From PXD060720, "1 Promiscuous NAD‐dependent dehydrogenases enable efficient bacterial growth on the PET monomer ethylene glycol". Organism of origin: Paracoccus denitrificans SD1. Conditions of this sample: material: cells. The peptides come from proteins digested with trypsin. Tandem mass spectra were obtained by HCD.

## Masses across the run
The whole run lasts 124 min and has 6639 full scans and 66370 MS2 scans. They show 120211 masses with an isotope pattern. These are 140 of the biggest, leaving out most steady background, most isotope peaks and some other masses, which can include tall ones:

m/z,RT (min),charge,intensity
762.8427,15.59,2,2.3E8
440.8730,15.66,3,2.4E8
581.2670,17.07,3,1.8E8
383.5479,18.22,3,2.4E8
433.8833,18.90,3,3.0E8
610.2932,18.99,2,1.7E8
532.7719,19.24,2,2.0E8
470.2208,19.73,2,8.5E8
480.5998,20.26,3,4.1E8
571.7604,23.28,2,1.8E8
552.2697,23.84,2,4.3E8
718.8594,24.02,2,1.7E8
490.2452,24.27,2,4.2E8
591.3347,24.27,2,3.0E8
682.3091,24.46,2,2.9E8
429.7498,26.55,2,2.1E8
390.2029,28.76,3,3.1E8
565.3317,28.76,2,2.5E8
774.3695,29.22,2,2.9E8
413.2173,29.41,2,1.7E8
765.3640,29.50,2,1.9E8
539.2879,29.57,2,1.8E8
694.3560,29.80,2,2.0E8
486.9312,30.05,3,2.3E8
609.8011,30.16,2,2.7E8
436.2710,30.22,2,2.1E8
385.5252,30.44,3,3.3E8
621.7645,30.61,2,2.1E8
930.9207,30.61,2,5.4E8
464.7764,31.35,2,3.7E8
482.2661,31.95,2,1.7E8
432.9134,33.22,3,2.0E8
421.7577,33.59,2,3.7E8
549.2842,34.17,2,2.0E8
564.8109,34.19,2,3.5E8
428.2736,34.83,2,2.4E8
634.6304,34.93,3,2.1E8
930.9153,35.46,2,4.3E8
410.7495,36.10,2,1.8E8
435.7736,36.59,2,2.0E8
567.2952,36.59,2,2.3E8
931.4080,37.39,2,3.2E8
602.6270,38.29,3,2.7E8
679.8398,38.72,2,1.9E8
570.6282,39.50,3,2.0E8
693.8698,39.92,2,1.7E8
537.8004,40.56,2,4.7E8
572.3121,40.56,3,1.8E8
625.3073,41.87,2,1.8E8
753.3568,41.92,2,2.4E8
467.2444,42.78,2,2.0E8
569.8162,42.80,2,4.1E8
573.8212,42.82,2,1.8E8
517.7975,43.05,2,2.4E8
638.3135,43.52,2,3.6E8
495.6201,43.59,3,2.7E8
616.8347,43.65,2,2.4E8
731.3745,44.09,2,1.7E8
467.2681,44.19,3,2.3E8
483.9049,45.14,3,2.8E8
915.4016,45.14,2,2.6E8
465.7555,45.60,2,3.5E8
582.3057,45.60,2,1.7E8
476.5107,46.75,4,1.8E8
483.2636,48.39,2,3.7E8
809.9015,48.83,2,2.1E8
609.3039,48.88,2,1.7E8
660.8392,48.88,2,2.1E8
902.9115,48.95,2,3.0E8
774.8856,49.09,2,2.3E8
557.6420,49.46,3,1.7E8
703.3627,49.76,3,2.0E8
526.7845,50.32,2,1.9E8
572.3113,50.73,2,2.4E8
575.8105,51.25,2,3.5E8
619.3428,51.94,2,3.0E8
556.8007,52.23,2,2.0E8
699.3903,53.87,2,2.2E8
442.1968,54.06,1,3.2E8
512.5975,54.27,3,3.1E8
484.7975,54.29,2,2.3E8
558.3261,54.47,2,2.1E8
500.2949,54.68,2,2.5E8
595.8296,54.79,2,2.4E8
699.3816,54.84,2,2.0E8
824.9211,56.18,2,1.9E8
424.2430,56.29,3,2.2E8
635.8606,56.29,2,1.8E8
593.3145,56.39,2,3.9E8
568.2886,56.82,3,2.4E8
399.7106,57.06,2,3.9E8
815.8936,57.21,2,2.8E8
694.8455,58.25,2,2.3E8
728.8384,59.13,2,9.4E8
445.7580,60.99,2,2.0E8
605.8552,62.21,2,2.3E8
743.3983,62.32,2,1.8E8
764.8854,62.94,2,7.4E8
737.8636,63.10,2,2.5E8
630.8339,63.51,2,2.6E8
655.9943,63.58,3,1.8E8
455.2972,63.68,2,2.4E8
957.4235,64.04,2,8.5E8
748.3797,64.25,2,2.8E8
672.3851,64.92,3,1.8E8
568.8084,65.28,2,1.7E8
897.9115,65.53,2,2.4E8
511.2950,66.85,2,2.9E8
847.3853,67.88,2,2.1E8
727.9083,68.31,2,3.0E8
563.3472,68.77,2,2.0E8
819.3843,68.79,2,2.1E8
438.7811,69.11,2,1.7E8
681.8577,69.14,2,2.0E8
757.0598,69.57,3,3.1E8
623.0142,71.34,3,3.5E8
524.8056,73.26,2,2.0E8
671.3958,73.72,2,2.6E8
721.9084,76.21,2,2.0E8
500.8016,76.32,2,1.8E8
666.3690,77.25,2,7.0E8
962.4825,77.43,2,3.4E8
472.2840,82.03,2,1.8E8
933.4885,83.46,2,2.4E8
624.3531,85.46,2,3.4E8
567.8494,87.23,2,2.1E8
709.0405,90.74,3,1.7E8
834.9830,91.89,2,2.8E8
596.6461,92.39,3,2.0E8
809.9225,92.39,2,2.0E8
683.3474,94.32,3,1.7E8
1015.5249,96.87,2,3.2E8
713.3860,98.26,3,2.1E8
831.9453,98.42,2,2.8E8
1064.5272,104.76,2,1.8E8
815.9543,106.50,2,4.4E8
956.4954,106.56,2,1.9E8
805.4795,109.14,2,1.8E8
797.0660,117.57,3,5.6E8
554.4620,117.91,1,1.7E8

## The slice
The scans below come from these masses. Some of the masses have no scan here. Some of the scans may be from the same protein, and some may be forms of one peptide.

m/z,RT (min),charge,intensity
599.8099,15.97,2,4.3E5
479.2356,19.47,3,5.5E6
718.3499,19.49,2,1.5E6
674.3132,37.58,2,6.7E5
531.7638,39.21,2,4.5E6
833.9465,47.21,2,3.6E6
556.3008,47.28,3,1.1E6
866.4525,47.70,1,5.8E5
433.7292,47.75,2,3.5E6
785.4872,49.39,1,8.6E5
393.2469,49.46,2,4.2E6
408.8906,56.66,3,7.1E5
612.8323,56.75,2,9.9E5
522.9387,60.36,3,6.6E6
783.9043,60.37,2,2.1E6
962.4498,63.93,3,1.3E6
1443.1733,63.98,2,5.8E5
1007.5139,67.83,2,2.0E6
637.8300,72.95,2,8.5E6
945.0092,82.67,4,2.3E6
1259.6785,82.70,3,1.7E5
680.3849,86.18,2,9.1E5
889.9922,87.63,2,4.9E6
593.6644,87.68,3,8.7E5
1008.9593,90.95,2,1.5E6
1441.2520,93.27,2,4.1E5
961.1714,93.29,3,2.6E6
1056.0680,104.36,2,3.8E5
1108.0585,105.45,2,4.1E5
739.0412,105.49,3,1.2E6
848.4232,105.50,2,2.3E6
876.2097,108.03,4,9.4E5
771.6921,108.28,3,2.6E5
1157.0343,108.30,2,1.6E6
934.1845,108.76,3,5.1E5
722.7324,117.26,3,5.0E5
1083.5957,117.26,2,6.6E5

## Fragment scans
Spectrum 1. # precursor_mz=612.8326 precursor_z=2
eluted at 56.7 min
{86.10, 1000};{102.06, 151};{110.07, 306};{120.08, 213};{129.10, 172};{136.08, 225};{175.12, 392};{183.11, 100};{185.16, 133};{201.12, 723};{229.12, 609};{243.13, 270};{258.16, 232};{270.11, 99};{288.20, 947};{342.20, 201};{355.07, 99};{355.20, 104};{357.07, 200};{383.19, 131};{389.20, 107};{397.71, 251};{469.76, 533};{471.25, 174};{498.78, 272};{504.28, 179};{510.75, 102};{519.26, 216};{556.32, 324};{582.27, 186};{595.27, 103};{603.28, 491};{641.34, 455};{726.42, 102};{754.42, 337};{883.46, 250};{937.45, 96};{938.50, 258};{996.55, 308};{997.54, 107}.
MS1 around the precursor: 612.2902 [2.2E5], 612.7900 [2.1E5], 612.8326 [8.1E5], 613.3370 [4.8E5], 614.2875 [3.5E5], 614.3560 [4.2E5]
Best candidate: DILELHTDLR
ID confidence: firm, 99%
From: tRNA modification GTPase MnmE (mnmE, A1AXX6)
Assignments: 86.10 = immonium L/I, 288.20 = y2, 201.12 = a2, 229.12 = b2, 641.34 = y5, 175.12 = y1, 754.42 = y6, 996.55 = y8, 110.07 = immonium H, 498.78 = y8++, 243.13 = internal LE, 883.46 = y7, 342.20 = b3, 504.28 = y4, 471.25 = b4, 102.06 = immonium E

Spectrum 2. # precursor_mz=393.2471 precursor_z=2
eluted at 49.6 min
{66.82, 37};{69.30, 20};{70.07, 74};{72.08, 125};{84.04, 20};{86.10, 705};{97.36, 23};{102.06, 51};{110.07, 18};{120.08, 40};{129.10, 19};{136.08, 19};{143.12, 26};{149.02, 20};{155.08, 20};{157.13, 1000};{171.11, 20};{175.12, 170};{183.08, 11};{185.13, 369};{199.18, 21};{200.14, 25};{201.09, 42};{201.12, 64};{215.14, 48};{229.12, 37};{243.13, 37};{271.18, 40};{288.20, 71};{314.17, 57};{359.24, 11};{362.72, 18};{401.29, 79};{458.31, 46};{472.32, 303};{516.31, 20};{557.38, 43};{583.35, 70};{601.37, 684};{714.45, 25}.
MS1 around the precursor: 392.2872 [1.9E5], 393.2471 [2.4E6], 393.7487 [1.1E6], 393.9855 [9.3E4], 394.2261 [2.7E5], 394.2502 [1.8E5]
Best candidate: ALEALLR
ID confidence: good, 90%
Assignments: 157.13 = a2, 86.10 = immonium L/I, 601.37 = y5, 185.13 = b2, 472.32 = y4, 175.12 = y1, 401.29 = y3, 288.20 = y2, 583.35 = y5-H2O, 314.17 = b3, 102.06 = immonium E, 215.14 = internal LE-CO, 201.09 = internal EA, 271.18 = y2-NH3, 243.13 = internal LE, 714.45 = y6, 84.04 = immonium E-H2O, 183.08 = internal EA-H2O

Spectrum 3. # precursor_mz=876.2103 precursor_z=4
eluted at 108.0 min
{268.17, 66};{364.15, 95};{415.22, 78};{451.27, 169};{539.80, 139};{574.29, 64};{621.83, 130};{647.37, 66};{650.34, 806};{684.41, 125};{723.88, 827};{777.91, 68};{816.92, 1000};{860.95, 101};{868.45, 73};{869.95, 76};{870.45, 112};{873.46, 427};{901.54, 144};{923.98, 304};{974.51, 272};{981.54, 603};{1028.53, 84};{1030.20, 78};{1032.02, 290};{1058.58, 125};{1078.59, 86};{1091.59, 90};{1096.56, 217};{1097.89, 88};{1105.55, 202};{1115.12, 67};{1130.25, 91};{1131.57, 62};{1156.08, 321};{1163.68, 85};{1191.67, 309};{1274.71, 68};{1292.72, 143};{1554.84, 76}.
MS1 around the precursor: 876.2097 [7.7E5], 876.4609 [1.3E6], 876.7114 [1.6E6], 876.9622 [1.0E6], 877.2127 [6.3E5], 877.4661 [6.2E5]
Best candidate: ITAEIRPAEPITFDTTLWFGPEDAAALFRPR
ID confidence: firm, 99%
From: Sel1 domain protein repeat-containing protein (Pden_4745, A1BBB2)
Assignments: 816.92 = y14++, 723.88 = y13++, 650.34 = y12++, 981.54 = b9, 873.46 = y15++, 1156.08 = y20++, 1191.67 = b11, 923.98 = y16++, 1032.02 = y18++, 974.51 = y17++, 1096.56 = y29+++, 1105.55 = y19++, 451.27 = y8++, 901.54 = y8, 1292.72 = b12, 539.80 = b10++, 621.83 = y11++, 684.41 = b6, 870.45 = b16-NH3++, 364.15 = internal TFD, 1130.25 = y30+++, 1078.59 = b10, 1163.68 = a11, 415.22 = b4, 869.95 = b16-H2O++, 1274.71 = b12-H2O, 777.91 = b14++, 268.17 = b3-H2O, 574.29 = internal PITFD

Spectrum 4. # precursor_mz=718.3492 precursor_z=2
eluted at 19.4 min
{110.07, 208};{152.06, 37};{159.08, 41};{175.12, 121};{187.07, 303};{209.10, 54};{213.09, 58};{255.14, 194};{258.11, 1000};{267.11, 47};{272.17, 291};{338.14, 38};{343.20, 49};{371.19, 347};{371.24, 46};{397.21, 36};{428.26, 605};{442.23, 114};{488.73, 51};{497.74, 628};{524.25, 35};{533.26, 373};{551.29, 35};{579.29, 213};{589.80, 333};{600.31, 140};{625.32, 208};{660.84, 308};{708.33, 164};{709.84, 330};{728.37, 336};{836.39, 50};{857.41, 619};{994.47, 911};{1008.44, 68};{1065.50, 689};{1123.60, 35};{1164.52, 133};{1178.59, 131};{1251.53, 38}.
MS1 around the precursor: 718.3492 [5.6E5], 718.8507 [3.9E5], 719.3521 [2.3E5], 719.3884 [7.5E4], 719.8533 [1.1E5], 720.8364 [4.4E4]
Best candidate: DAALAHEQGDGVPR
ID confidence: firm, 99%
From: Sel1 domain protein repeat-containing protein (Pden_4745, A1BBB2)
Assignments: 258.11 = b3, 994.47 = y9, 1065.50 = y10, 497.74 = y9++, 857.41 = y8, 428.26 = y4, 533.26 = y10++, 371.19 = b4, 728.37 = y7, 589.80 = y11++, 709.84 = p-NH3++, 660.84 = y13++, 187.07 = b2, 272.17 = y2, 579.29 = b6, 110.07 = immonium H, 625.32 = y12++, 255.14 = y2-NH3, 708.33 = b7, 600.31 = y6, 1164.52 = b12, 1178.59 = y11, 175.12 = y1, 442.23 = b5, 1008.44 = b10, 209.10 = internal AH, 488.73 = y9-H2O++, 836.39 = b8, 343.20 = a4, 267.11 = internal HE, 371.24 = y3, 159.08 = a2, 338.14 = internal AHE, 524.25 = y10-H2O++, 551.29 = a6

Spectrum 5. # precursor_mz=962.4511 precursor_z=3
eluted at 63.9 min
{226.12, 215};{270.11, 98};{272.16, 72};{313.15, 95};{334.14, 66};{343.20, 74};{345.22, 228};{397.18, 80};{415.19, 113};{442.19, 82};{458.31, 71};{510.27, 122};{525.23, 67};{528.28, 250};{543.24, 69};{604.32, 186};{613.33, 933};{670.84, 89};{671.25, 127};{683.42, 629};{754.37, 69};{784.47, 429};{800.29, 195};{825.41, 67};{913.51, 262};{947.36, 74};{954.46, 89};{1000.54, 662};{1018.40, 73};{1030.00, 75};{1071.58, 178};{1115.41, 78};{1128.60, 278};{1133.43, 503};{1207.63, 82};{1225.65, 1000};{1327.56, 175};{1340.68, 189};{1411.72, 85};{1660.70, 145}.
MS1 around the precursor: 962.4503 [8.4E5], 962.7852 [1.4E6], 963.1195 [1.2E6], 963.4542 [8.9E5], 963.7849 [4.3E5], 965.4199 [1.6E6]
Best candidate: ISAAGQPEAEEDEFADPGASETPQIGLR
ID confidence: firm, 99%
From: Sel1 domain protein repeat-containing protein (Pden_4745, A1BBB2)
Assignments: 1225.65 = y12, 613.33 = y12++, 1000.54 = y9, 683.42 = y6, 784.47 = y7, 1128.60 = y11, 913.51 = y8, 528.28 = b6, 345.22 = y3, 226.12 = internal QP, 1340.68 = y13, 604.32 = y12-H2O++, 1071.58 = y10, 1327.56 = b13, 1660.70 = b16, 671.25 = internal PEAEED, 510.27 = b6-H2O, 270.11 = internal DPG, 313.15 = internal PGAS, 670.84 = y13++, 954.46 = b10, 1411.72 = y14, 1207.63 = y12-H2O, 442.19 = internal PGASE, 343.20 = b4, 272.16 = b3, 458.31 = y4, 754.37 = b8, 543.24 = internal PGASET, 825.41 = b9, 334.14 = internal FAD

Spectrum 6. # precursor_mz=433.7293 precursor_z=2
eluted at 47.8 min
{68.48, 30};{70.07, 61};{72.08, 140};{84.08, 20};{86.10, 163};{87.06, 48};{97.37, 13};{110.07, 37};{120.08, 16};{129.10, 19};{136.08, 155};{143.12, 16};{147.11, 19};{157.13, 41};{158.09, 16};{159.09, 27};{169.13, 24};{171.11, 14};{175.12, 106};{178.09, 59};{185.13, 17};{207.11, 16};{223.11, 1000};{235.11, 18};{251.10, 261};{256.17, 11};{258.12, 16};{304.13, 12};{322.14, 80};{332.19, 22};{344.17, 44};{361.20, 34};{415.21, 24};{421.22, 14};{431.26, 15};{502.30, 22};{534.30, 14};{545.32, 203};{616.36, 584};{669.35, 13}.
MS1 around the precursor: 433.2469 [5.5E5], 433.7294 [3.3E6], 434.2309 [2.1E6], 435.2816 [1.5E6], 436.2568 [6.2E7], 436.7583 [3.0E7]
Best candidate: SYALAWR
ID confidence: firm, 98%
From: Sel1 domain protein repeat-containing protein (Pden_4745, A1BBB2)
Assignments: 223.11 = a2, 616.36 = y5, 251.10 = b2, 545.32 = y4, 86.10 = immonium L/I, 136.08 = immonium Y, 175.12 = y1, 322.14 = b3, 344.17 = y2-NH3, 157.13 = internal AL-CO, 361.20 = y2, 159.09 = immonium W, 415.21 = y3-NH3, 235.11 = internal YA, 185.13 = internal AL, 258.12 = internal AW, 158.09 = y1-NH3, 207.11 = internal YA-CO, 304.13 = b3-H2O, 256.17 = internal ALA

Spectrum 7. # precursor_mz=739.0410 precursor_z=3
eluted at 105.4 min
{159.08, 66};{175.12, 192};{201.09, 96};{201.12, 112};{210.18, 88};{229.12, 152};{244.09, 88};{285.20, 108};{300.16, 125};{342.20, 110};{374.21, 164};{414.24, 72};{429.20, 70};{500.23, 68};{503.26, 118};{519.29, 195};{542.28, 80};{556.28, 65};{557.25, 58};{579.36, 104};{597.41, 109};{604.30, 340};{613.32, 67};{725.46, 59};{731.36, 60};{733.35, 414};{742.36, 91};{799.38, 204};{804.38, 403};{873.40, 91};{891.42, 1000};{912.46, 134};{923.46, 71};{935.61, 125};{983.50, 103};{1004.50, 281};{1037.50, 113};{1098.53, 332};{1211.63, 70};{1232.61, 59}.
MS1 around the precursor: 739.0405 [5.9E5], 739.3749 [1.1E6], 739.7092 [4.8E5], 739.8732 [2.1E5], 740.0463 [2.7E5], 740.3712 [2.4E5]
Best candidate: IDLAEAEGLADLLSAETEAQR
ID confidence: firm, 99%
From: tRNA modification GTPase MnmE (mnmE, A1AXX6)
Assignments: 891.42 = y8, 733.35 = y6, 804.38 = y7, 604.30 = y5, 1098.53 = b11, 1004.50 = y9, 799.38 = b8, 175.12 = y1, 374.21 = y3, 229.12 = b2, 912.46 = b9, 300.16 = internal DLA, 503.26 = y4, 201.12 = a2, 342.20 = b3, 983.50 = b10, 201.09 = internal AE, 873.40 = y8-H2O, 742.36 = b7, 542.28 = b5, 429.20 = internal DLAE, 613.32 = b6, 159.08 = internal SA, 1232.61 = y11

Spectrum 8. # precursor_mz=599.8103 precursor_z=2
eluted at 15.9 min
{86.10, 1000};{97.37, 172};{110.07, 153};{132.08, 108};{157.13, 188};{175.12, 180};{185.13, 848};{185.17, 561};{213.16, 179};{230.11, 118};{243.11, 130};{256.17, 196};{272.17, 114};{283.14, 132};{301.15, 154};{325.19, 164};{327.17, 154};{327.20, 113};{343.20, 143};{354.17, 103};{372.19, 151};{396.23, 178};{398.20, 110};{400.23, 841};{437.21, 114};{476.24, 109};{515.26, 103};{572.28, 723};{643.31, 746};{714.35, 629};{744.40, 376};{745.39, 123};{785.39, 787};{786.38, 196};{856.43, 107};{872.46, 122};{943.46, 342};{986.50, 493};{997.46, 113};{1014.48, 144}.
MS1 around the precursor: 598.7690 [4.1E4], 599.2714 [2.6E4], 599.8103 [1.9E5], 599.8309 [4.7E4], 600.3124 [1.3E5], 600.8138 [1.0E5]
Best candidate: LAASAAAAGDGPAR
ID confidence: firm, 99%
From: Sel1 domain protein repeat-containing protein (Pden_4745, A1BBB2)
Assignments: 86.10 = immonium L/I, 185.13 = b2, 400.23 = y4, 785.39 = y9, 643.31 = y7, 572.28 = y6, 714.35 = y8, 943.46 = y11, 256.17 = b3, 157.13 = a2, 175.12 = y1, 396.23 = b5-H2O, 325.19 = b4-H2O, 301.15 = internal AASA, 1014.48 = y12, 343.20 = b4, 230.11 = internal AAS, 997.46 = y12-NH3, 515.26 = y5

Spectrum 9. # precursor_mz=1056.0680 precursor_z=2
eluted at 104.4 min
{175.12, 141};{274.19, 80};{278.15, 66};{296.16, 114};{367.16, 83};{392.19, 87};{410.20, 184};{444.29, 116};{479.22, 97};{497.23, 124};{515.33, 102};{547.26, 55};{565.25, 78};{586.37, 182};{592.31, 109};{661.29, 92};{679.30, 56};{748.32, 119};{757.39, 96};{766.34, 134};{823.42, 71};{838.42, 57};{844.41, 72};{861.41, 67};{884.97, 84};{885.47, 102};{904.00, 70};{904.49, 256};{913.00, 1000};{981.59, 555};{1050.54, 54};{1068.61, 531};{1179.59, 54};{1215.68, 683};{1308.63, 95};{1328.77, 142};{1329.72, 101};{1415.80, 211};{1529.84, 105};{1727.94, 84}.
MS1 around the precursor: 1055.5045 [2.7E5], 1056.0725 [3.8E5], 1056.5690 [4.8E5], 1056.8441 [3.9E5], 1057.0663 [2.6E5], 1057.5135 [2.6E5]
Best candidate: QSAPPTNSIFSPANIAAGLVR
ID confidence: firm, 99%
From: Sel1 domain protein repeat-containing protein (Pden_4745, A1BBB2)
Assignments: 913.00 = y18++, 1215.68 = y12, 981.59 = y10, 1068.61 = y11, 904.49 = y18-NH3++, 1415.80 = y14, 410.20 = internal PPTN, 586.37 = y6, 1328.77 = y13, 175.12 = y1, 766.34 = b8-NH3, 497.23 = internal PPTNS, 444.29 = y4, 296.16 = internal PPT, 1529.84 = y15, 515.33 = y5, 1727.94 = y17, 367.16 = b4-NH3, 274.19 = y2, 904.00 = y18-H2O++, 278.15 = internal PPT-H2O, 679.30 = b7-NH3

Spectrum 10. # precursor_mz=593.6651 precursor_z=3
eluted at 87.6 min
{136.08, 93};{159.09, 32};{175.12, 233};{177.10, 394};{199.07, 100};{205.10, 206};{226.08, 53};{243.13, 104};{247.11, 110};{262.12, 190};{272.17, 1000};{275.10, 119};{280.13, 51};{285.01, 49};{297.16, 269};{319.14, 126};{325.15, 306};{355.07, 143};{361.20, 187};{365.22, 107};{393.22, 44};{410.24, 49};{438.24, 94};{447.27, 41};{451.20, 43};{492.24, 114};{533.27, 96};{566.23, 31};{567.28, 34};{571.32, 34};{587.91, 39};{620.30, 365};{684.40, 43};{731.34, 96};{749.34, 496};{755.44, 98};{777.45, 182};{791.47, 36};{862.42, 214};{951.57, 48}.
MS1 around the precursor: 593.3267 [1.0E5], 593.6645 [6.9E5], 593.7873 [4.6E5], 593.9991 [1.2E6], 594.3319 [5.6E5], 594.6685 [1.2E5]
Best candidate: FSNALPTPPVALIADPR
ID confidence: good, 90%
From: Sel1 domain protein repeat-containing protein (Pden_4745, A1BBB2)
Assignments: 272.17 = y2, 175.12 = y1, 365.22 = internal PPVA, 755.44 = y7, 533.27 = b5, 951.57 = y9, 393.22 = internal PTPP, 684.40 = y6, 571.32 = y5

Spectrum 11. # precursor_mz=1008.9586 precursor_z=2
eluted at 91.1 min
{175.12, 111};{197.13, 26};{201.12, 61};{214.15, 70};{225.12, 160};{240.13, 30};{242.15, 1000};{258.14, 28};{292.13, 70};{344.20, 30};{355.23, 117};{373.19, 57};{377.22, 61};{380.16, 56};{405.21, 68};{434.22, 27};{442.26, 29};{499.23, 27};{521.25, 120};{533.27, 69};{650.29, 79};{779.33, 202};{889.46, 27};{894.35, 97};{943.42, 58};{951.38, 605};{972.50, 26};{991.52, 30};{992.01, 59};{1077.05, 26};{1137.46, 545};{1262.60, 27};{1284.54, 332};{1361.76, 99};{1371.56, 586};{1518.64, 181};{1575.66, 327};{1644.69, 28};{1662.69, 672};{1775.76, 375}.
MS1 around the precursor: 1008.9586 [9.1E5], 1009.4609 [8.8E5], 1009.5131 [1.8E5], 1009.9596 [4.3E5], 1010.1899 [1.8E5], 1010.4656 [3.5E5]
Best candidate: LQISGFSFWGDEESQMR
ID confidence: firm, 99%
From: Sel1 domain protein repeat-containing protein (Pden_4745, A1BBB2)
Assignments: 242.15 = b2, 1662.69 = y14, 951.38 = y8, 1371.56 = y11, 1137.46 = y9, 1775.76 = y15, 1284.54 = y10, 1575.66 = y13, 779.33 = y6, 1518.64 = y12, 225.12 = b2-NH3, 521.25 = y4, 355.23 = b3, 175.12 = y1, 650.29 = y5, 292.13 = internal SGF, 214.15 = a2, 405.21 = internal ISGF, 201.12 = internal IS, 943.42 = y16-H2O++, 240.13 = internal ISG-H2O, 442.26 = b4, 1644.69 = y14-H2O, 258.14 = internal ISG, 434.22 = y3

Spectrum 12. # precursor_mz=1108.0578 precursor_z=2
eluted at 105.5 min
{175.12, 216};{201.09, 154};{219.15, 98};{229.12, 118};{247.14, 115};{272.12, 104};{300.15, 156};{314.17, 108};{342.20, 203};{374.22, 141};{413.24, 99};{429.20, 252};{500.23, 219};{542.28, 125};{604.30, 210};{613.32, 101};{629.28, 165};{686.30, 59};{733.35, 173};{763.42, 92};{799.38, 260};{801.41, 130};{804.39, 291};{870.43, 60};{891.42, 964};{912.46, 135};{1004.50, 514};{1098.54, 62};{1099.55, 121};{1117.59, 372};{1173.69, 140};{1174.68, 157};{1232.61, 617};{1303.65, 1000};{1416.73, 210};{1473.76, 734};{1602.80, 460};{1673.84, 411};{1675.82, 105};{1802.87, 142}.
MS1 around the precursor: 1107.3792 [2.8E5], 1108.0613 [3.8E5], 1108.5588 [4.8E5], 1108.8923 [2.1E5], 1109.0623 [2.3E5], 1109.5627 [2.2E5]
Same neutral mass as scan 7, at another charge and at about the same time. Shared peaks include scan 7's y1, y3, y5, y6, y7, y8, y9 and y11.
Best candidate: IDLAEAEGLADLLSAETEAQR
ID confidence: firm, 99%
From: tRNA modification GTPase MnmE (mnmE, A1AXX6)
Assignments: 1303.65 = y12, 891.42 = y8, 1473.76 = y14, 1232.61 = y11, 1004.50 = y9, 1602.80 = y15, 1673.84 = y16, 1117.59 = y10, 804.39 = y7, 799.38 = b8, 429.20 = internal DLAE, 175.12 = y1, 1416.73 = y13, 604.30 = y5, 342.20 = b3, 733.35 = y6, 300.15 = internal DLA, 201.09 = internal AE, 1802.87 = y17, 374.22 = y3, 912.46 = b9, 542.28 = b5, 1099.55 = p-NH3++, 229.12 = b2, 314.17 = internal LAE, 272.12 = internal AEA, 613.32 = b6, 413.24 = b4, 1098.54 = b11

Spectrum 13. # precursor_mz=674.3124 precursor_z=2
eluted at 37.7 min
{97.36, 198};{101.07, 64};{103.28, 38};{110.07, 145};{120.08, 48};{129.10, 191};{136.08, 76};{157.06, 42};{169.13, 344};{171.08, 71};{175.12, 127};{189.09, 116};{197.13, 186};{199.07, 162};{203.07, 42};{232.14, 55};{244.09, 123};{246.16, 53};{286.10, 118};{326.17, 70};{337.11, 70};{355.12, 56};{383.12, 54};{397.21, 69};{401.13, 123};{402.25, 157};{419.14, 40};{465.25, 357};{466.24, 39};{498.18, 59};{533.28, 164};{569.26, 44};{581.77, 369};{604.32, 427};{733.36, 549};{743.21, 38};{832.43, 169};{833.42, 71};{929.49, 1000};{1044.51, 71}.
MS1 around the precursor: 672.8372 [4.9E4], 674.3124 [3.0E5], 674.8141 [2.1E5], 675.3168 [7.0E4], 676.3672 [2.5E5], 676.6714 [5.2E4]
Best candidate: ESSDPVEAMGVAR
ID confidence: firm, 99%
From: tRNA modification GTPase MnmE (mnmE, A1AXX6)
Assignments: 929.49 = y9, 733.36 = y7, 604.32 = y6, 465.25 = y9++, 169.13 = internal PV-CO, 197.13 = internal PV, 832.43 = y8, 533.28 = y5, 199.07 = b2-H2O, 402.25 = y4, 175.12 = y1, 401.13 = b4-H2O, 286.10 = b3-H2O, 189.09 = a2, 1044.51 = y10, 326.17 = internal PVE, 397.21 = internal PVEA, 498.18 = b5-H2O, 246.16 = y2, 203.07 = internal SD, 419.14 = b4

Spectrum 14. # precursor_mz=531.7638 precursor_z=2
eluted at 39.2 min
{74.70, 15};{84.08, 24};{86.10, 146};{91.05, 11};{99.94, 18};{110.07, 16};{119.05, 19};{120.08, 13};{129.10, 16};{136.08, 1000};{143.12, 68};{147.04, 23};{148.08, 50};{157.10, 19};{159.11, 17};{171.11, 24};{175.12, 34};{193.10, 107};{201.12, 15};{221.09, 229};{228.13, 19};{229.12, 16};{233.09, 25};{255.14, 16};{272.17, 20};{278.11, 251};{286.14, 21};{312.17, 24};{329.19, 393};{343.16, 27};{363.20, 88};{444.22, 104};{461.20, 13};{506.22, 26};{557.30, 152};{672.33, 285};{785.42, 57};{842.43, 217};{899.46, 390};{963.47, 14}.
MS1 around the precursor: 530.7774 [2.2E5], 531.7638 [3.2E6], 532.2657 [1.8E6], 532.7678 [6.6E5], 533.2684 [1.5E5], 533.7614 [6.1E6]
Best candidate: YGGLDIDGPR
ID confidence: firm, 99%
From: Sel1 domain protein repeat-containing protein (Pden_4745, A1BBB2)
Assignments: 136.08 = immonium Y, 329.19 = y3, 899.46 = y9, 672.33 = y6, 278.11 = b3, 221.09 = b2, 842.43 = y8, 557.30 = y5, 86.10 = immonium L/I, 193.10 = a2, 444.22 = y4, 143.12 = internal GL-CO, 785.42 = y7, 175.12 = y1, 343.16 = internal GGLD, 506.22 = b5, 312.17 = y3-NH3, 171.11 = internal GL, 286.14 = internal GLD, 272.17 = y2, 228.13 = internal GGL, 229.12 = internal LD, 255.14 = y2-NH3, 201.12 = internal LD-CO

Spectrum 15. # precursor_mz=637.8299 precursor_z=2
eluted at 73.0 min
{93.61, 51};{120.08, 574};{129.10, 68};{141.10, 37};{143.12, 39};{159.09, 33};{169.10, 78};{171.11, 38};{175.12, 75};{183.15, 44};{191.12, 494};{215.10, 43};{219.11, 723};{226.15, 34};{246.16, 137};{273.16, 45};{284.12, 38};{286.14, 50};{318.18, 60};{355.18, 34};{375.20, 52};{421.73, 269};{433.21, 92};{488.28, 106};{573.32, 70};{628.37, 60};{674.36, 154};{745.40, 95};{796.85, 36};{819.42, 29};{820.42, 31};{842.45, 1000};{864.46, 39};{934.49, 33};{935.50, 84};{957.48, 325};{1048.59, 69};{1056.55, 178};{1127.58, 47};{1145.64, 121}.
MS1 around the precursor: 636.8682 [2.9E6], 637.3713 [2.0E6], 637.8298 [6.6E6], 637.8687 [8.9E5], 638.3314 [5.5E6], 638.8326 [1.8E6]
Best candidate: FAVDPAWIEAR
ID confidence: firm, 99%
From: Sel1 domain protein repeat-containing protein (Pden_4745, A1BBB2)
Assignments: 842.45 = y7, 219.11 = b2, 120.08 = immonium F, 191.12 = a2, 957.48 = y8, 421.73 = y7++, 1056.55 = y9, 674.36 = y5, 246.16 = y2, 488.28 = y4, 745.40 = y6, 433.21 = b4, 169.10 = internal PA, 175.12 = y1, 318.18 = b3, 375.20 = y3, 286.14 = internal AVD, 1127.58 = y10, 215.10 = internal VD, 143.12 = internal AV-CO, 284.12 = internal DPA, 171.11 = internal AV, 141.10 = internal PA-CO, 355.18 = internal PAW, 159.09 = immonium W

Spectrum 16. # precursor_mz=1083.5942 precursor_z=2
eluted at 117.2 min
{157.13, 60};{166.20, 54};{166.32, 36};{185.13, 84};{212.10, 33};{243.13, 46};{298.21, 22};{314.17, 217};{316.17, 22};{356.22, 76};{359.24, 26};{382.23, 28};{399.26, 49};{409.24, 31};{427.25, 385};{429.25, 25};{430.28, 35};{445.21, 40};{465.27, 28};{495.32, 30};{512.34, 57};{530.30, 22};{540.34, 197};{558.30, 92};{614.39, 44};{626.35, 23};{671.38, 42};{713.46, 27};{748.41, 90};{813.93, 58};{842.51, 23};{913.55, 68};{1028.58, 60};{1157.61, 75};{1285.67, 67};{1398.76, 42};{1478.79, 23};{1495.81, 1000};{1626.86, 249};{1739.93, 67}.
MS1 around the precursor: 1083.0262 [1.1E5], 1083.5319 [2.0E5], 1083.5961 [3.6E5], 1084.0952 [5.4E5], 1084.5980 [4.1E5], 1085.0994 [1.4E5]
Best candidate: AIELLMPLQEDAEVALALAR
ID confidence: firm, 99%
From: Sel1 domain protein repeat-containing protein (Pden_4745, A1BBB2)
Assignments: 1495.81 = y14, 427.25 = b4, 1626.86 = y15, 314.17 = b3, 540.34 = b5, 748.41 = y14++, 185.13 = b2, 356.22 = internal IEL, 1157.61 = y11, 913.55 = y9, 1739.93 = y16, 1285.67 = y12, 1028.58 = y10, 157.13 = a2, 813.93 = y15++, 512.34 = a5, 399.26 = a4, 243.13 = internal IE, 614.39 = y6, 671.38 = b6, 1398.76 = y13, 430.28 = y4, 409.24 = b4-H2O, 713.46 = y7, 359.24 = y3, 1478.79 = y14-NH3, 842.51 = y8, 298.21 = internal LAL

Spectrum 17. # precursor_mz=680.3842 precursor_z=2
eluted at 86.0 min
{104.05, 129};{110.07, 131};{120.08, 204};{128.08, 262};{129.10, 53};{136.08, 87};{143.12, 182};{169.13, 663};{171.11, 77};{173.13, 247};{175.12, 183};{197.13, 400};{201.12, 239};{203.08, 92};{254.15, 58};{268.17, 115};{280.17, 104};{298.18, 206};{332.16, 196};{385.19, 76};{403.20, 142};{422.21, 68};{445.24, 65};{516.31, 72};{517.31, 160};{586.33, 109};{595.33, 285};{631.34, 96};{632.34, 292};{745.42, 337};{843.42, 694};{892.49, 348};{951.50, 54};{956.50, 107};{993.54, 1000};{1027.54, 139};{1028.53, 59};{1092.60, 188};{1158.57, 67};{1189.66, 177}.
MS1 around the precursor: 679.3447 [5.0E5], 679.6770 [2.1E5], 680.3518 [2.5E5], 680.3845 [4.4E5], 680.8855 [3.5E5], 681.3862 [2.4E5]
Best candidate: GLPVTFLDTAGLR
ID confidence: firm, 99%
From: tRNA modification GTPase MnmE (mnmE, A1AXX6)
Assignments: 993.54 = y9, 169.13 = internal PV-CO, 197.13 = internal PV, 892.49 = y8, 745.42 = y7, 632.34 = y6, 595.33 = y11++, 173.13 = internal VT-CO, 201.12 = internal VT, 298.18 = internal PVT, 120.08 = immonium F, 1092.60 = y10, 175.12 = y1, 143.12 = a2, 1189.66 = y11, 517.31 = y5, 268.17 = b3, 586.33 = y11-H2O++, 280.17 = internal PVT-H2O, 171.11 = b2, 445.24 = internal PVTF

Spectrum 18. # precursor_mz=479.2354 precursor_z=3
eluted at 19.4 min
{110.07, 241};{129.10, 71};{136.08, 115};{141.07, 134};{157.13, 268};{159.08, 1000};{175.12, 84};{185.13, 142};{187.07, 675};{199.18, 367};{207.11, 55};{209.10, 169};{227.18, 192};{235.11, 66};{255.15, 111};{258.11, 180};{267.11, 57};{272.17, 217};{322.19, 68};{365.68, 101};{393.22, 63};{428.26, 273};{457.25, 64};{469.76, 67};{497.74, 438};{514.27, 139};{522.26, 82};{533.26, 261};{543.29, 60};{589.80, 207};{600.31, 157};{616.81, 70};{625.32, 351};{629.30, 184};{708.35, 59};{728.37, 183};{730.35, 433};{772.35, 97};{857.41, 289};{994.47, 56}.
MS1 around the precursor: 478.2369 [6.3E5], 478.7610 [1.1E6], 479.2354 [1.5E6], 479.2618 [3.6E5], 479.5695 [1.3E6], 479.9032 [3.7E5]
Same neutral mass as scan 4, at another charge and at about the same time. Recurring here: that scan's y6, y7, y8, y9, y9++, y10++, y11++ and y12++.
Best candidate: DAALAHEQGDGVPR
ID confidence: firm, 99%
From: Sel1 domain protein repeat-containing protein (Pden_4745, A1BBB2)
Assignments: 159.08 = a2, 187.07 = b2, 497.74 = y9++, 625.32 = y12++, 857.41 = y8, 428.26 = y4, 157.13 = internal AL-CO, 533.26 = y10++, 110.07 = immonium H, 272.17 = y2, 589.80 = y11++, 728.37 = y7, 258.11 = b3, 209.10 = internal AH, 600.31 = y6, 185.13 = internal AL, 255.15 = y2-NH3, 175.12 = y1, 616.81 = y12-NH3++, 322.19 = internal LAH, 393.22 = internal ALAH, 543.29 = y5, 267.11 = internal HE, 994.47 = y9

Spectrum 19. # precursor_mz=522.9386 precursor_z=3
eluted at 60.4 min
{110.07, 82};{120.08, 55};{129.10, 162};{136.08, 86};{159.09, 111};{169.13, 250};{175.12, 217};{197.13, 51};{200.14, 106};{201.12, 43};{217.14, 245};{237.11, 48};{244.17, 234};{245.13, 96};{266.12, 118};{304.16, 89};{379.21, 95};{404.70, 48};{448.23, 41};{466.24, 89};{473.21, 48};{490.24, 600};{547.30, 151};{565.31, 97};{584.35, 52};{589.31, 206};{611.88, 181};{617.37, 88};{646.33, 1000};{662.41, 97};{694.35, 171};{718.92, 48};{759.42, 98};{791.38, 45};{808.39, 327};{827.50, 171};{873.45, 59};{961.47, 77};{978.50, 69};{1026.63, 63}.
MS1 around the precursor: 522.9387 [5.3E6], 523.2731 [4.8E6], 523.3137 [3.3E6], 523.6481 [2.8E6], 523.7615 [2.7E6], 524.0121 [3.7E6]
Best candidate: AGHLSVENLGVWER
ID confidence: firm, 99%
From: Sel1 domain protein repeat-containing protein (Pden_4745, A1BBB2)
Assignments: 646.33 = y5, 490.24 = y3, 808.39 = b8, 175.12 = y1, 589.31 = y4, 694.35 = b7, 547.30 = b6-H2O, 266.12 = b3, 159.09 = immonium W, 759.42 = y6, 565.31 = b6, 379.21 = b4, 466.24 = b5, 304.16 = y2, 110.07 = immonium H, 961.47 = b10-NH3, 978.50 = b10, 873.45 = y7, 473.21 = y3-NH3, 237.11 = y3-NH3++, 404.70 = b8++, 201.12 = internal LS, 448.23 = b5-H2O

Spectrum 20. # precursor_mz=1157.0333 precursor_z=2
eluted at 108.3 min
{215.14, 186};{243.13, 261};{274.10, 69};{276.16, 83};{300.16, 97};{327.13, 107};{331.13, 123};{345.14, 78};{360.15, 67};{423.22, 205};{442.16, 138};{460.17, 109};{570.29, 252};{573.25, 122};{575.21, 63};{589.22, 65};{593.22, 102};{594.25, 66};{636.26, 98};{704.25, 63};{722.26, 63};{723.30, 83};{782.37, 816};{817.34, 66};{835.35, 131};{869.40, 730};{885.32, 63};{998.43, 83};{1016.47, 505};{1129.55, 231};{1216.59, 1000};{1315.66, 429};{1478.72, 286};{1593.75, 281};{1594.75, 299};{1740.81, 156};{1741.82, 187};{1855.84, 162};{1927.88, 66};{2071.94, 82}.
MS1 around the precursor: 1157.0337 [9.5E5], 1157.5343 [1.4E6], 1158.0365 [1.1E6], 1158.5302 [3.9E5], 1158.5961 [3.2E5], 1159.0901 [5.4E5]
Best candidate: IEGSADFDYVSLFSPDFFEK
ID confidence: firm, 99%
From: Sel1 domain protein repeat-containing protein (Pden_4745, A1BBB2)
Assignments: 1216.59 = y10, 782.37 = y6, 869.40 = y7, 1016.47 = y8, 1315.66 = y11, 1594.75 = y13 isotope, 1478.72 = y12, 1593.75 = y13, 243.13 = b2, 570.29 = y4, 1129.55 = y9, 423.22 = y3, 1741.82 = y14 isotope, 215.14 = a2, 1855.84 = y15, 1740.81 = y14, 835.35 = b8, 331.13 = internal GSAD, 573.25 = b6, 636.26 = internal PDFFE, 300.16 = b3, 276.16 = y2, 345.14 = internal EGSA, 274.10 = internal EGS, 360.15 = internal PDF, 817.34 = b8-H2O

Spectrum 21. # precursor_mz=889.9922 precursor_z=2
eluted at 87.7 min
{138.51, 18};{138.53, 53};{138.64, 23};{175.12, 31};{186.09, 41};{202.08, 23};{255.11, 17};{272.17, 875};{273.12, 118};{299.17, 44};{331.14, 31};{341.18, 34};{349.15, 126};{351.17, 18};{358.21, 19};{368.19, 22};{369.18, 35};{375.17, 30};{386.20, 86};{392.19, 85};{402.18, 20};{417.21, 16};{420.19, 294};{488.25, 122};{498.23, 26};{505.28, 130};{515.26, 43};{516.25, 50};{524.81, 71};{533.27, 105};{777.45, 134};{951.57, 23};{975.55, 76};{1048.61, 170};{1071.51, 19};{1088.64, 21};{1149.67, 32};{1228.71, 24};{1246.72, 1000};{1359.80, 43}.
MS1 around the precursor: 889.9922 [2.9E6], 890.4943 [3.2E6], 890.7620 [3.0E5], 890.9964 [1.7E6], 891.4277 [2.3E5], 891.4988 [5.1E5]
The same neutral mass as scan 10, in a different charge state and at about the same time. The peaks in common include that scan's b5, y1, y2 and y9.
Best candidate: FSNALPTPPVALIADPR
ID confidence: firm, 99%
From: Sel1 domain protein repeat-containing protein (Pden_4745, A1BBB2)
Assignments: 1246.72 = y12, 272.17 = y2, 420.19 = b4, 1048.61 = y10, 505.28 = a5, 349.15 = b3, 273.12 = internal SNA, 533.27 = b5, 386.20 = internal SNAL, 392.19 = a4, 524.81 = y10++, 516.25 = b5-NH3, 299.17 = internal NAL, 1359.80 = y13, 515.26 = b5-H2O, 186.09 = internal NA, 1149.67 = y11, 331.14 = b3-H2O, 175.12 = y1, 1228.71 = y12-H2O, 202.08 = internal SN, 951.57 = y9, 402.18 = b4-H2O, 255.11 = internal SNA-H2O

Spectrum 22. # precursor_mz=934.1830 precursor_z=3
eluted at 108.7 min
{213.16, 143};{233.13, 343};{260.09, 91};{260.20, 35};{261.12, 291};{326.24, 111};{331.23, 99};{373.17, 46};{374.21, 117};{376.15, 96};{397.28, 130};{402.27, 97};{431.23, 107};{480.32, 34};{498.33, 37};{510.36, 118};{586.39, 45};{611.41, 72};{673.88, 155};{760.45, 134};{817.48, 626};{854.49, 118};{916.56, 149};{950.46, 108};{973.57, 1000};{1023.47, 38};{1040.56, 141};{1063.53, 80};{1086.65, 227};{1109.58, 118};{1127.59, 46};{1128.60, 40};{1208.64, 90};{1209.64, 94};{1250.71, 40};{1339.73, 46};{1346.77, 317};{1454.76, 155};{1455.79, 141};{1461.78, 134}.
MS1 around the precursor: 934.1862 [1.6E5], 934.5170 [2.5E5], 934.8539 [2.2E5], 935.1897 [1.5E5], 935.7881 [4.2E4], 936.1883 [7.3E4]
Best candidate: LVLALTNEGESVLDPYLGVGSSAIAALK
ID confidence: firm, 99%
From: Methyltransferase (Pden_3838, A1B8R0)
Assignments: 973.57 = y11, 817.48 = y9, 233.13 = internal PY-CO, 1346.77 = y14, 261.12 = internal PY, 1086.65 = y12, 1454.76 = b14, 673.88 = y14++, 916.56 = y10, 213.16 = b2, 1040.56 = b10, 1461.78 = y15, 760.45 = y8, 397.28 = b4, 510.36 = b5, 854.49 = b8, 1109.58 = b11-H2O, 374.21 = internal PYL, 326.24 = b3, 431.23 = internal PYLG, 331.23 = y3, 402.27 = y4, 376.15 = internal DPY, 1209.64 = b12-NH3, 1208.64 = b12-H2O, 611.41 = b6, 1339.73 = b13, 373.17 = internal GESV, 1127.59 = b11, 586.39 = y6, 498.33 = y5-NH3, 260.20 = y2

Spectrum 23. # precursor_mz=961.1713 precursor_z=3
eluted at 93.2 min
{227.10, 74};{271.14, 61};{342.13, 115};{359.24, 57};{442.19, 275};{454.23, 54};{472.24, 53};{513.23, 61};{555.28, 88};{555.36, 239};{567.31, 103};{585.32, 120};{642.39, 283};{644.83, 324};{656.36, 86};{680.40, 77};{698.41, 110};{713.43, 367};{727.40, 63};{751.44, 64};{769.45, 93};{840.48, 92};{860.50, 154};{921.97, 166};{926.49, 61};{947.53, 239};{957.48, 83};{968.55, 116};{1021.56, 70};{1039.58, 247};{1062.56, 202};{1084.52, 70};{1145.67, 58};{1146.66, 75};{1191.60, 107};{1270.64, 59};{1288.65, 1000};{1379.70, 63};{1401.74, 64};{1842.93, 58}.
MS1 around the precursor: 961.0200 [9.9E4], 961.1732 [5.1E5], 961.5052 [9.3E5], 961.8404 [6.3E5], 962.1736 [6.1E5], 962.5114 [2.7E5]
Best candidate: LATADLLAAQAPAGTDLPEDSFASPVALR
ID confidence: firm, 99%
From: Sel1 domain protein repeat-containing protein (Pden_4745, A1BBB2)
Assignments: 1288.65 = y12, 713.43 = y7, 644.83 = y12++, 642.39 = y6, 442.19 = internal PAGTD, 1039.58 = b11, 555.36 = y5, 947.53 = y9, 1062.56 = y10, 921.97 = y18++, 860.50 = y8, 585.32 = b6, 968.55 = b10, 342.13 = internal PED, 698.41 = b7, 1191.60 = y11, 567.31 = b6-H2O, 769.45 = b8, 840.48 = b9, 555.28 = internal PAGTDL, 957.48 = y19++, 680.40 = b7-H2O, 227.10 = internal PE, 1021.56 = b11-H2O, 1401.74 = y13, 751.44 = b8-H2O, 271.14 = internal AAQ, 1270.64 = y12-H2O, 1842.93 = y18, 359.24 = y3, 454.23 = b5-H2O, 472.24 = b5

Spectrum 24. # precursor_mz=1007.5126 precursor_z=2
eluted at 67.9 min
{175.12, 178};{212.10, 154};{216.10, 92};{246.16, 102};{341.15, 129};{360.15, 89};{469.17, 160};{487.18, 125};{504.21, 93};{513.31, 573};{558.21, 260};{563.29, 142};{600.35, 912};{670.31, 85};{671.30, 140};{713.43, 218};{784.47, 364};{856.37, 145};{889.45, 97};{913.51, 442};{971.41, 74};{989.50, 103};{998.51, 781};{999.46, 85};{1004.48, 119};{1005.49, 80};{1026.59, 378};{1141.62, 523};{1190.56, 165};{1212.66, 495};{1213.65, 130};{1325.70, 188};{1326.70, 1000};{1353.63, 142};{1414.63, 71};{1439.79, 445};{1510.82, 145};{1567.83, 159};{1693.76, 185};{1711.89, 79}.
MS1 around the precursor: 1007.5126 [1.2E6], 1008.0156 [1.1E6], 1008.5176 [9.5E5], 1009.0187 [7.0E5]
Best candidate: QSSGSGALNADIEAISPGIAR
ID confidence: firm, 99%
From: Sel1 domain protein repeat-containing protein (Pden_4745, A1BBB2)
Assignments: 1326.70 = y13, 600.35 = y6, 998.51 = p-H2O++, 513.31 = y5, 1141.62 = y11, 1212.66 = y12, 1439.79 = y14, 913.51 = y9, 1026.59 = y10, 784.47 = y8, 558.21 = b7-NH3, 713.43 = y7, 175.12 = y1, 856.37 = b10-NH3, 1510.82 = y15, 671.30 = b8-NH3, 487.18 = b6-NH3, 246.16 = y2, 504.21 = b6, 216.10 = b2, 360.15 = b4, 670.31 = b8-H2O, 1711.89 = y18, 971.41 = b11-NH3

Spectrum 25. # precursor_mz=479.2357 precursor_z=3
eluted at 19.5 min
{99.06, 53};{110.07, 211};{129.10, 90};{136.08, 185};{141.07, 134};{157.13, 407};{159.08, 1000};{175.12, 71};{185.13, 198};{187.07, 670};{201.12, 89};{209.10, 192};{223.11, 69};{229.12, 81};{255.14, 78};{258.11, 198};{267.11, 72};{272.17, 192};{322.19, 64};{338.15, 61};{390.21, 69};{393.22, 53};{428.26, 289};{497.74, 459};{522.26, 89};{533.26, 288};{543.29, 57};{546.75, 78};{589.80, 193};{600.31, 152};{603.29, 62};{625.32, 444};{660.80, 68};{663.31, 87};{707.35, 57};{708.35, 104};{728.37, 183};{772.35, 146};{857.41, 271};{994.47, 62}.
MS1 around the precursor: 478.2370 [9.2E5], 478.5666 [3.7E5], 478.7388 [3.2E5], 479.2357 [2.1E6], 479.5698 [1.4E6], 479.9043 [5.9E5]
Same precursor as scan 18 and at about the same time. The peaks in common include scan 18's y6, y7, y8, y9, y9++, y10++, y11++ and y12++.
Best candidate: DAALAHEQGDGVPR
ID confidence: firm, 99%
From: Sel1 domain protein repeat-containing protein (Pden_4745, A1BBB2)
Assignments: 159.08 = a2, 187.07 = b2, 497.74 = y9++, 625.32 = y12++, 157.13 = internal AL-CO, 428.26 = y4, 533.26 = y10++, 857.41 = y8, 110.07 = immonium H, 258.11 = b3, 185.13 = internal AL, 589.80 = y11++, 272.17 = y2, 209.10 = internal AH, 728.37 = y7, 600.31 = y6, 255.14 = y2-NH3, 267.11 = internal HE, 175.12 = y1, 322.19 = internal LAH, 994.47 = y9, 338.15 = internal AHE, 543.29 = y5, 393.22 = internal ALAH

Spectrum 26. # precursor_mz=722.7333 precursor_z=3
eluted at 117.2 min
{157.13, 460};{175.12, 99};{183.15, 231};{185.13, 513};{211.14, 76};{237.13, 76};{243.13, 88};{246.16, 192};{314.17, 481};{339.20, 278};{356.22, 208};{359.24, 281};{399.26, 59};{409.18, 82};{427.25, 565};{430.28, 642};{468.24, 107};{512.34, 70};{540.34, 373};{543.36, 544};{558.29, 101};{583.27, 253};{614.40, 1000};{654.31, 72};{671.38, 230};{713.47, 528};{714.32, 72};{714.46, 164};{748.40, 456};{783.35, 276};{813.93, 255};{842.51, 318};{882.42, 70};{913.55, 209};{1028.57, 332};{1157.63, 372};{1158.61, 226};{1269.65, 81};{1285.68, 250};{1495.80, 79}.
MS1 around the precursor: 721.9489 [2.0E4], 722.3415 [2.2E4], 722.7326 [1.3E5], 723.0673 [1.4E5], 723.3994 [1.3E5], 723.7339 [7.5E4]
The same neutral mass as scan 16, at another charge and at about the same time. The peaks in common include scan 16's y8, y9, y10, y11, y12, y14, y14++ and y15++.
Best candidate: AIELLMPLQEDAEVALALAR
ID confidence: firm, 99%
From: Sel1 domain protein repeat-containing protein (Pden_4745, A1BBB2)
Assignments: 614.40 = y6, 430.28 = y4, 427.25 = b4, 543.36 = y5, 713.47 = y7, 185.13 = b2, 314.17 = b3, 157.13 = a2, 748.40 = y14++, 540.34 = b5, 1157.63 = y11, 1028.57 = y10, 842.51 = y8, 359.24 = y3, 339.20 = internal PLQ, 813.93 = y15++, 583.27 = internal PLQED, 1285.68 = y12, 183.15 = internal PL-CO, 671.38 = b6, 913.55 = y9, 356.22 = internal IEL, 246.16 = y2, 468.24 = internal PLQE, 175.12 = y1, 243.13 = internal IE, 1495.80 = y14, 211.14 = internal PL, 654.31 = internal PLQEDA, 512.34 = a5, 399.26 = a4

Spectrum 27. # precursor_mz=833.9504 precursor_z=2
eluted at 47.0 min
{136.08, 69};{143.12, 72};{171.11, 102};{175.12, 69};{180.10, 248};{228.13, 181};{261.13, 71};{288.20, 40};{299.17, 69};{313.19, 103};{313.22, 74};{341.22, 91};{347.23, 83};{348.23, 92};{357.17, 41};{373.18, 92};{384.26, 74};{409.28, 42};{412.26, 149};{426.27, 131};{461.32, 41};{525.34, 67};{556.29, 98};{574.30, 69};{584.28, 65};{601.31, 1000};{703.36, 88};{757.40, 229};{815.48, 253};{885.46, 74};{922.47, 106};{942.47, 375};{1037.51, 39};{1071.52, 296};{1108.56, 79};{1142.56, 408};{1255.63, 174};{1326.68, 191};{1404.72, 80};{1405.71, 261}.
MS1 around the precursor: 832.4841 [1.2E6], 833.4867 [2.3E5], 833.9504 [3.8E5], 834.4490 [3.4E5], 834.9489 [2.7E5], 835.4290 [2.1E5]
Best candidate: AVGLALAEGQGVPQNSR
ID confidence: firm, 99%
From: Sel1 domain protein repeat-containing protein (Pden_4745, A1BBB2)
Assignments: 601.31 = y5, 1142.56 = y11, 942.47 = y9, 1071.52 = y10, 757.40 = y7, 1326.68 = y13, 228.13 = b3, 1255.63 = y12, 412.26 = b5, 171.11 = b2, 341.22 = b4, 313.22 = a4, 384.26 = a5, 885.46 = y8, 143.12 = a2, 175.12 = y1, 525.34 = b6, 584.28 = y5-NH3

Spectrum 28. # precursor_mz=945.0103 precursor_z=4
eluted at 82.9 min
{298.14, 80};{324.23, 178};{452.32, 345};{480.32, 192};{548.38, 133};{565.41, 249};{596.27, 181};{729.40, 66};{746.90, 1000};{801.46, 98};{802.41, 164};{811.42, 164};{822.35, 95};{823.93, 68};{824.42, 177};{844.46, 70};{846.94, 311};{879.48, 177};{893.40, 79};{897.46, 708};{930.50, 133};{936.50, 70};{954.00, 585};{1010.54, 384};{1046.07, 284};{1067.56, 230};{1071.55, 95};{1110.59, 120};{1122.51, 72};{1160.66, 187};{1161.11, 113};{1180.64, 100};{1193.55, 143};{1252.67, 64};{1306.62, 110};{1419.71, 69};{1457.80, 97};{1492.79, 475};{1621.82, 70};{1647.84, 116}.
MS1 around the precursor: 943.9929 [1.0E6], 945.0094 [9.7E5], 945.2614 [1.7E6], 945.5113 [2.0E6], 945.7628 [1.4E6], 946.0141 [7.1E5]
Best candidate: LKPLLPPEASNPEATQALLTAEPGSALHETQQGLVR
ID confidence: good, 90%
From: Sel1 domain protein repeat-containing protein (Pden_4745, A1BBB2)
Assignments: 746.90 = y14++, 897.46 = y17++, 954.00 = y18++, 1492.79 = y14, 1010.54 = y19++, 452.32 = b4, 846.94 = y16++, 1046.07 = y20++, 565.41 = b5, 1067.56 = y9, 596.27 = internal PPEASN, 324.23 = internal PLL, 879.48 = b17++, 802.41 = y15-H2O++, 811.42 = y15++, 548.38 = b5-NH3, 930.50 = y8, 1180.64 = y10, 801.46 = y7, 1457.80 = b14, 1071.55 = y31+++, 298.14 = internal PEA, 1621.82 = y15, 729.40 = b14++

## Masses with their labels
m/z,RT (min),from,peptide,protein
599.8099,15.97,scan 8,LAASAAAAGDGPAR,Sel1 domain protein repeat-containing protein (A1BBB2)
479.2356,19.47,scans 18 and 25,DAALAHEQGDGVPR,Sel1 domain protein repeat-containing protein (A1BBB2)
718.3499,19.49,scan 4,DAALAHEQGDGVPR,Sel1 domain protein repeat-containing protein (A1BBB2)
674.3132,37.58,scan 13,ESSDPVEAMGVAR,mnmE
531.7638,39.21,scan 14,YGGLDIDGPR,Sel1 domain protein repeat-containing protein (A1BBB2)
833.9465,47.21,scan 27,AVGLALAEGQGVPQNSR,Sel1 domain protein repeat-containing protein (A1BBB2)
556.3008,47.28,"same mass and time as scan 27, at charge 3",AVGLALAEGQGVPQNSR,Sel1 domain protein repeat-containing protein (A1BBB2)
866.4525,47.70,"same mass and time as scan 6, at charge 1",SYALAWR,Sel1 domain protein repeat-containing protein (A1BBB2)
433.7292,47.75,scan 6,SYALAWR,Sel1 domain protein repeat-containing protein (A1BBB2)
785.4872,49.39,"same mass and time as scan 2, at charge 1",ALEALLR,-
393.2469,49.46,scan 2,ALEALLR,-
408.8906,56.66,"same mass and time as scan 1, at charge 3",DILELHTDLR,mnmE
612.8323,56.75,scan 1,DILELHTDLR,mnmE
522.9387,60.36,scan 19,AGHLSVENLGVWER,Sel1 domain protein repeat-containing protein (A1BBB2)
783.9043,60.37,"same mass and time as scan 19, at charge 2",AGHLSVENLGVWER,Sel1 domain protein repeat-containing protein (A1BBB2)
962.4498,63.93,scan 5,ISAAGQPEAEEDEFADPGASETPQIGLR,Sel1 domain protein repeat-containing protein (A1BBB2)
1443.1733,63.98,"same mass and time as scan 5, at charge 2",ISAAGQPEAEEDEFADPGASETPQIGLR,Sel1 domain protein repeat-containing protein (A1BBB2)
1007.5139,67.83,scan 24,QSSGSGALNADIEAISPGIAR,Sel1 domain protein repeat-containing protein (A1BBB2)
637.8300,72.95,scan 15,FAVDPAWIEAR,Sel1 domain protein repeat-containing protein (A1BBB2)
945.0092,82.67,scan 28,LKPLLPPEASNPEATQALLTAEPGSALHETQQGLVR,Sel1 domain protein repeat-containing protein (A1BBB2)
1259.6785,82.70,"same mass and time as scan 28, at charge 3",LKPLLPPEASNPEATQALLTAEPGSALHETQQGLVR,Sel1 domain protein repeat-containing protein (A1BBB2)
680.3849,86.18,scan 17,GLPVTFLDTAGLR,mnmE
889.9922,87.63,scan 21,FSNALPTPPVALIADPR,Sel1 domain protein repeat-containing protein (A1BBB2)
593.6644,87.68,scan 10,FSNALPTPPVALIADPR,Sel1 domain protein repeat-containing protein (A1BBB2)
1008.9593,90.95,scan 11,LQISGFSFWGDEESQMR,Sel1 domain protein repeat-containing protein (A1BBB2)
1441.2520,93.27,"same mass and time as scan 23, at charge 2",LATADLLAAQAPAGTDLPEDSFASPVALR,Sel1 domain protein repeat-containing protein (A1BBB2)
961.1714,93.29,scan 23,LATADLLAAQAPAGTDLPEDSFASPVALR,Sel1 domain protein repeat-containing protein (A1BBB2)
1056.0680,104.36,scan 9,QSAPPTNSIFSPANIAAGLVR,Sel1 domain protein repeat-containing protein (A1BBB2)
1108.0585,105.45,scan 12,IDLAEAEGLADLLSAETEAQR,mnmE
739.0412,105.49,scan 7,IDLAEAEGLADLLSAETEAQR,mnmE
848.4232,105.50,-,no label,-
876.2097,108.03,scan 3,ITAEIRPAEPITFDTTLWFGPEDAAALFRPR,Sel1 domain protein repeat-containing protein (A1BBB2)
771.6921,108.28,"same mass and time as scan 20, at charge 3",IEGSADFDYVSLFSPDFFEK,Sel1 domain protein repeat-containing protein (A1BBB2)
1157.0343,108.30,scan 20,IEGSADFDYVSLFSPDFFEK,Sel1 domain protein repeat-containing protein (A1BBB2)
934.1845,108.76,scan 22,LVLALTNEGESVLDPYLGVGSSAIAALK,Methyltransferase (A1B8R0)
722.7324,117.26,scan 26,AIELLMPLQEDAEVALALAR,Sel1 domain protein repeat-containing protein (A1BBB2)
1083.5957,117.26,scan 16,AIELLMPLQEDAEVALALAR,Sel1 domain protein repeat-containing protein (A1BBB2)

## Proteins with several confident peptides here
- Scans 1, 7, 12, 13 and 17: 4 peptides of tRNA modification GTPase MnmE (mnmE, A1AXX6). These scans cover residues 116-136 and 248-283 of its 419 residues.
- Scans 3, 4, 5, 6, 8, 9, 10, 11, 14, 15, 16, 18, 19, 20, 21, 23, 24, 25, 26, 27 and 28: 17 peptides of Sel1 domain protein repeat-containing protein (Pden_4745, A1BBB2). These scans cover residues 25-45, 59-68, 94-110, 150-218, 223-272, 284-331, 338-354, 356-375, 411-474 and 484-494 of its 519 residues.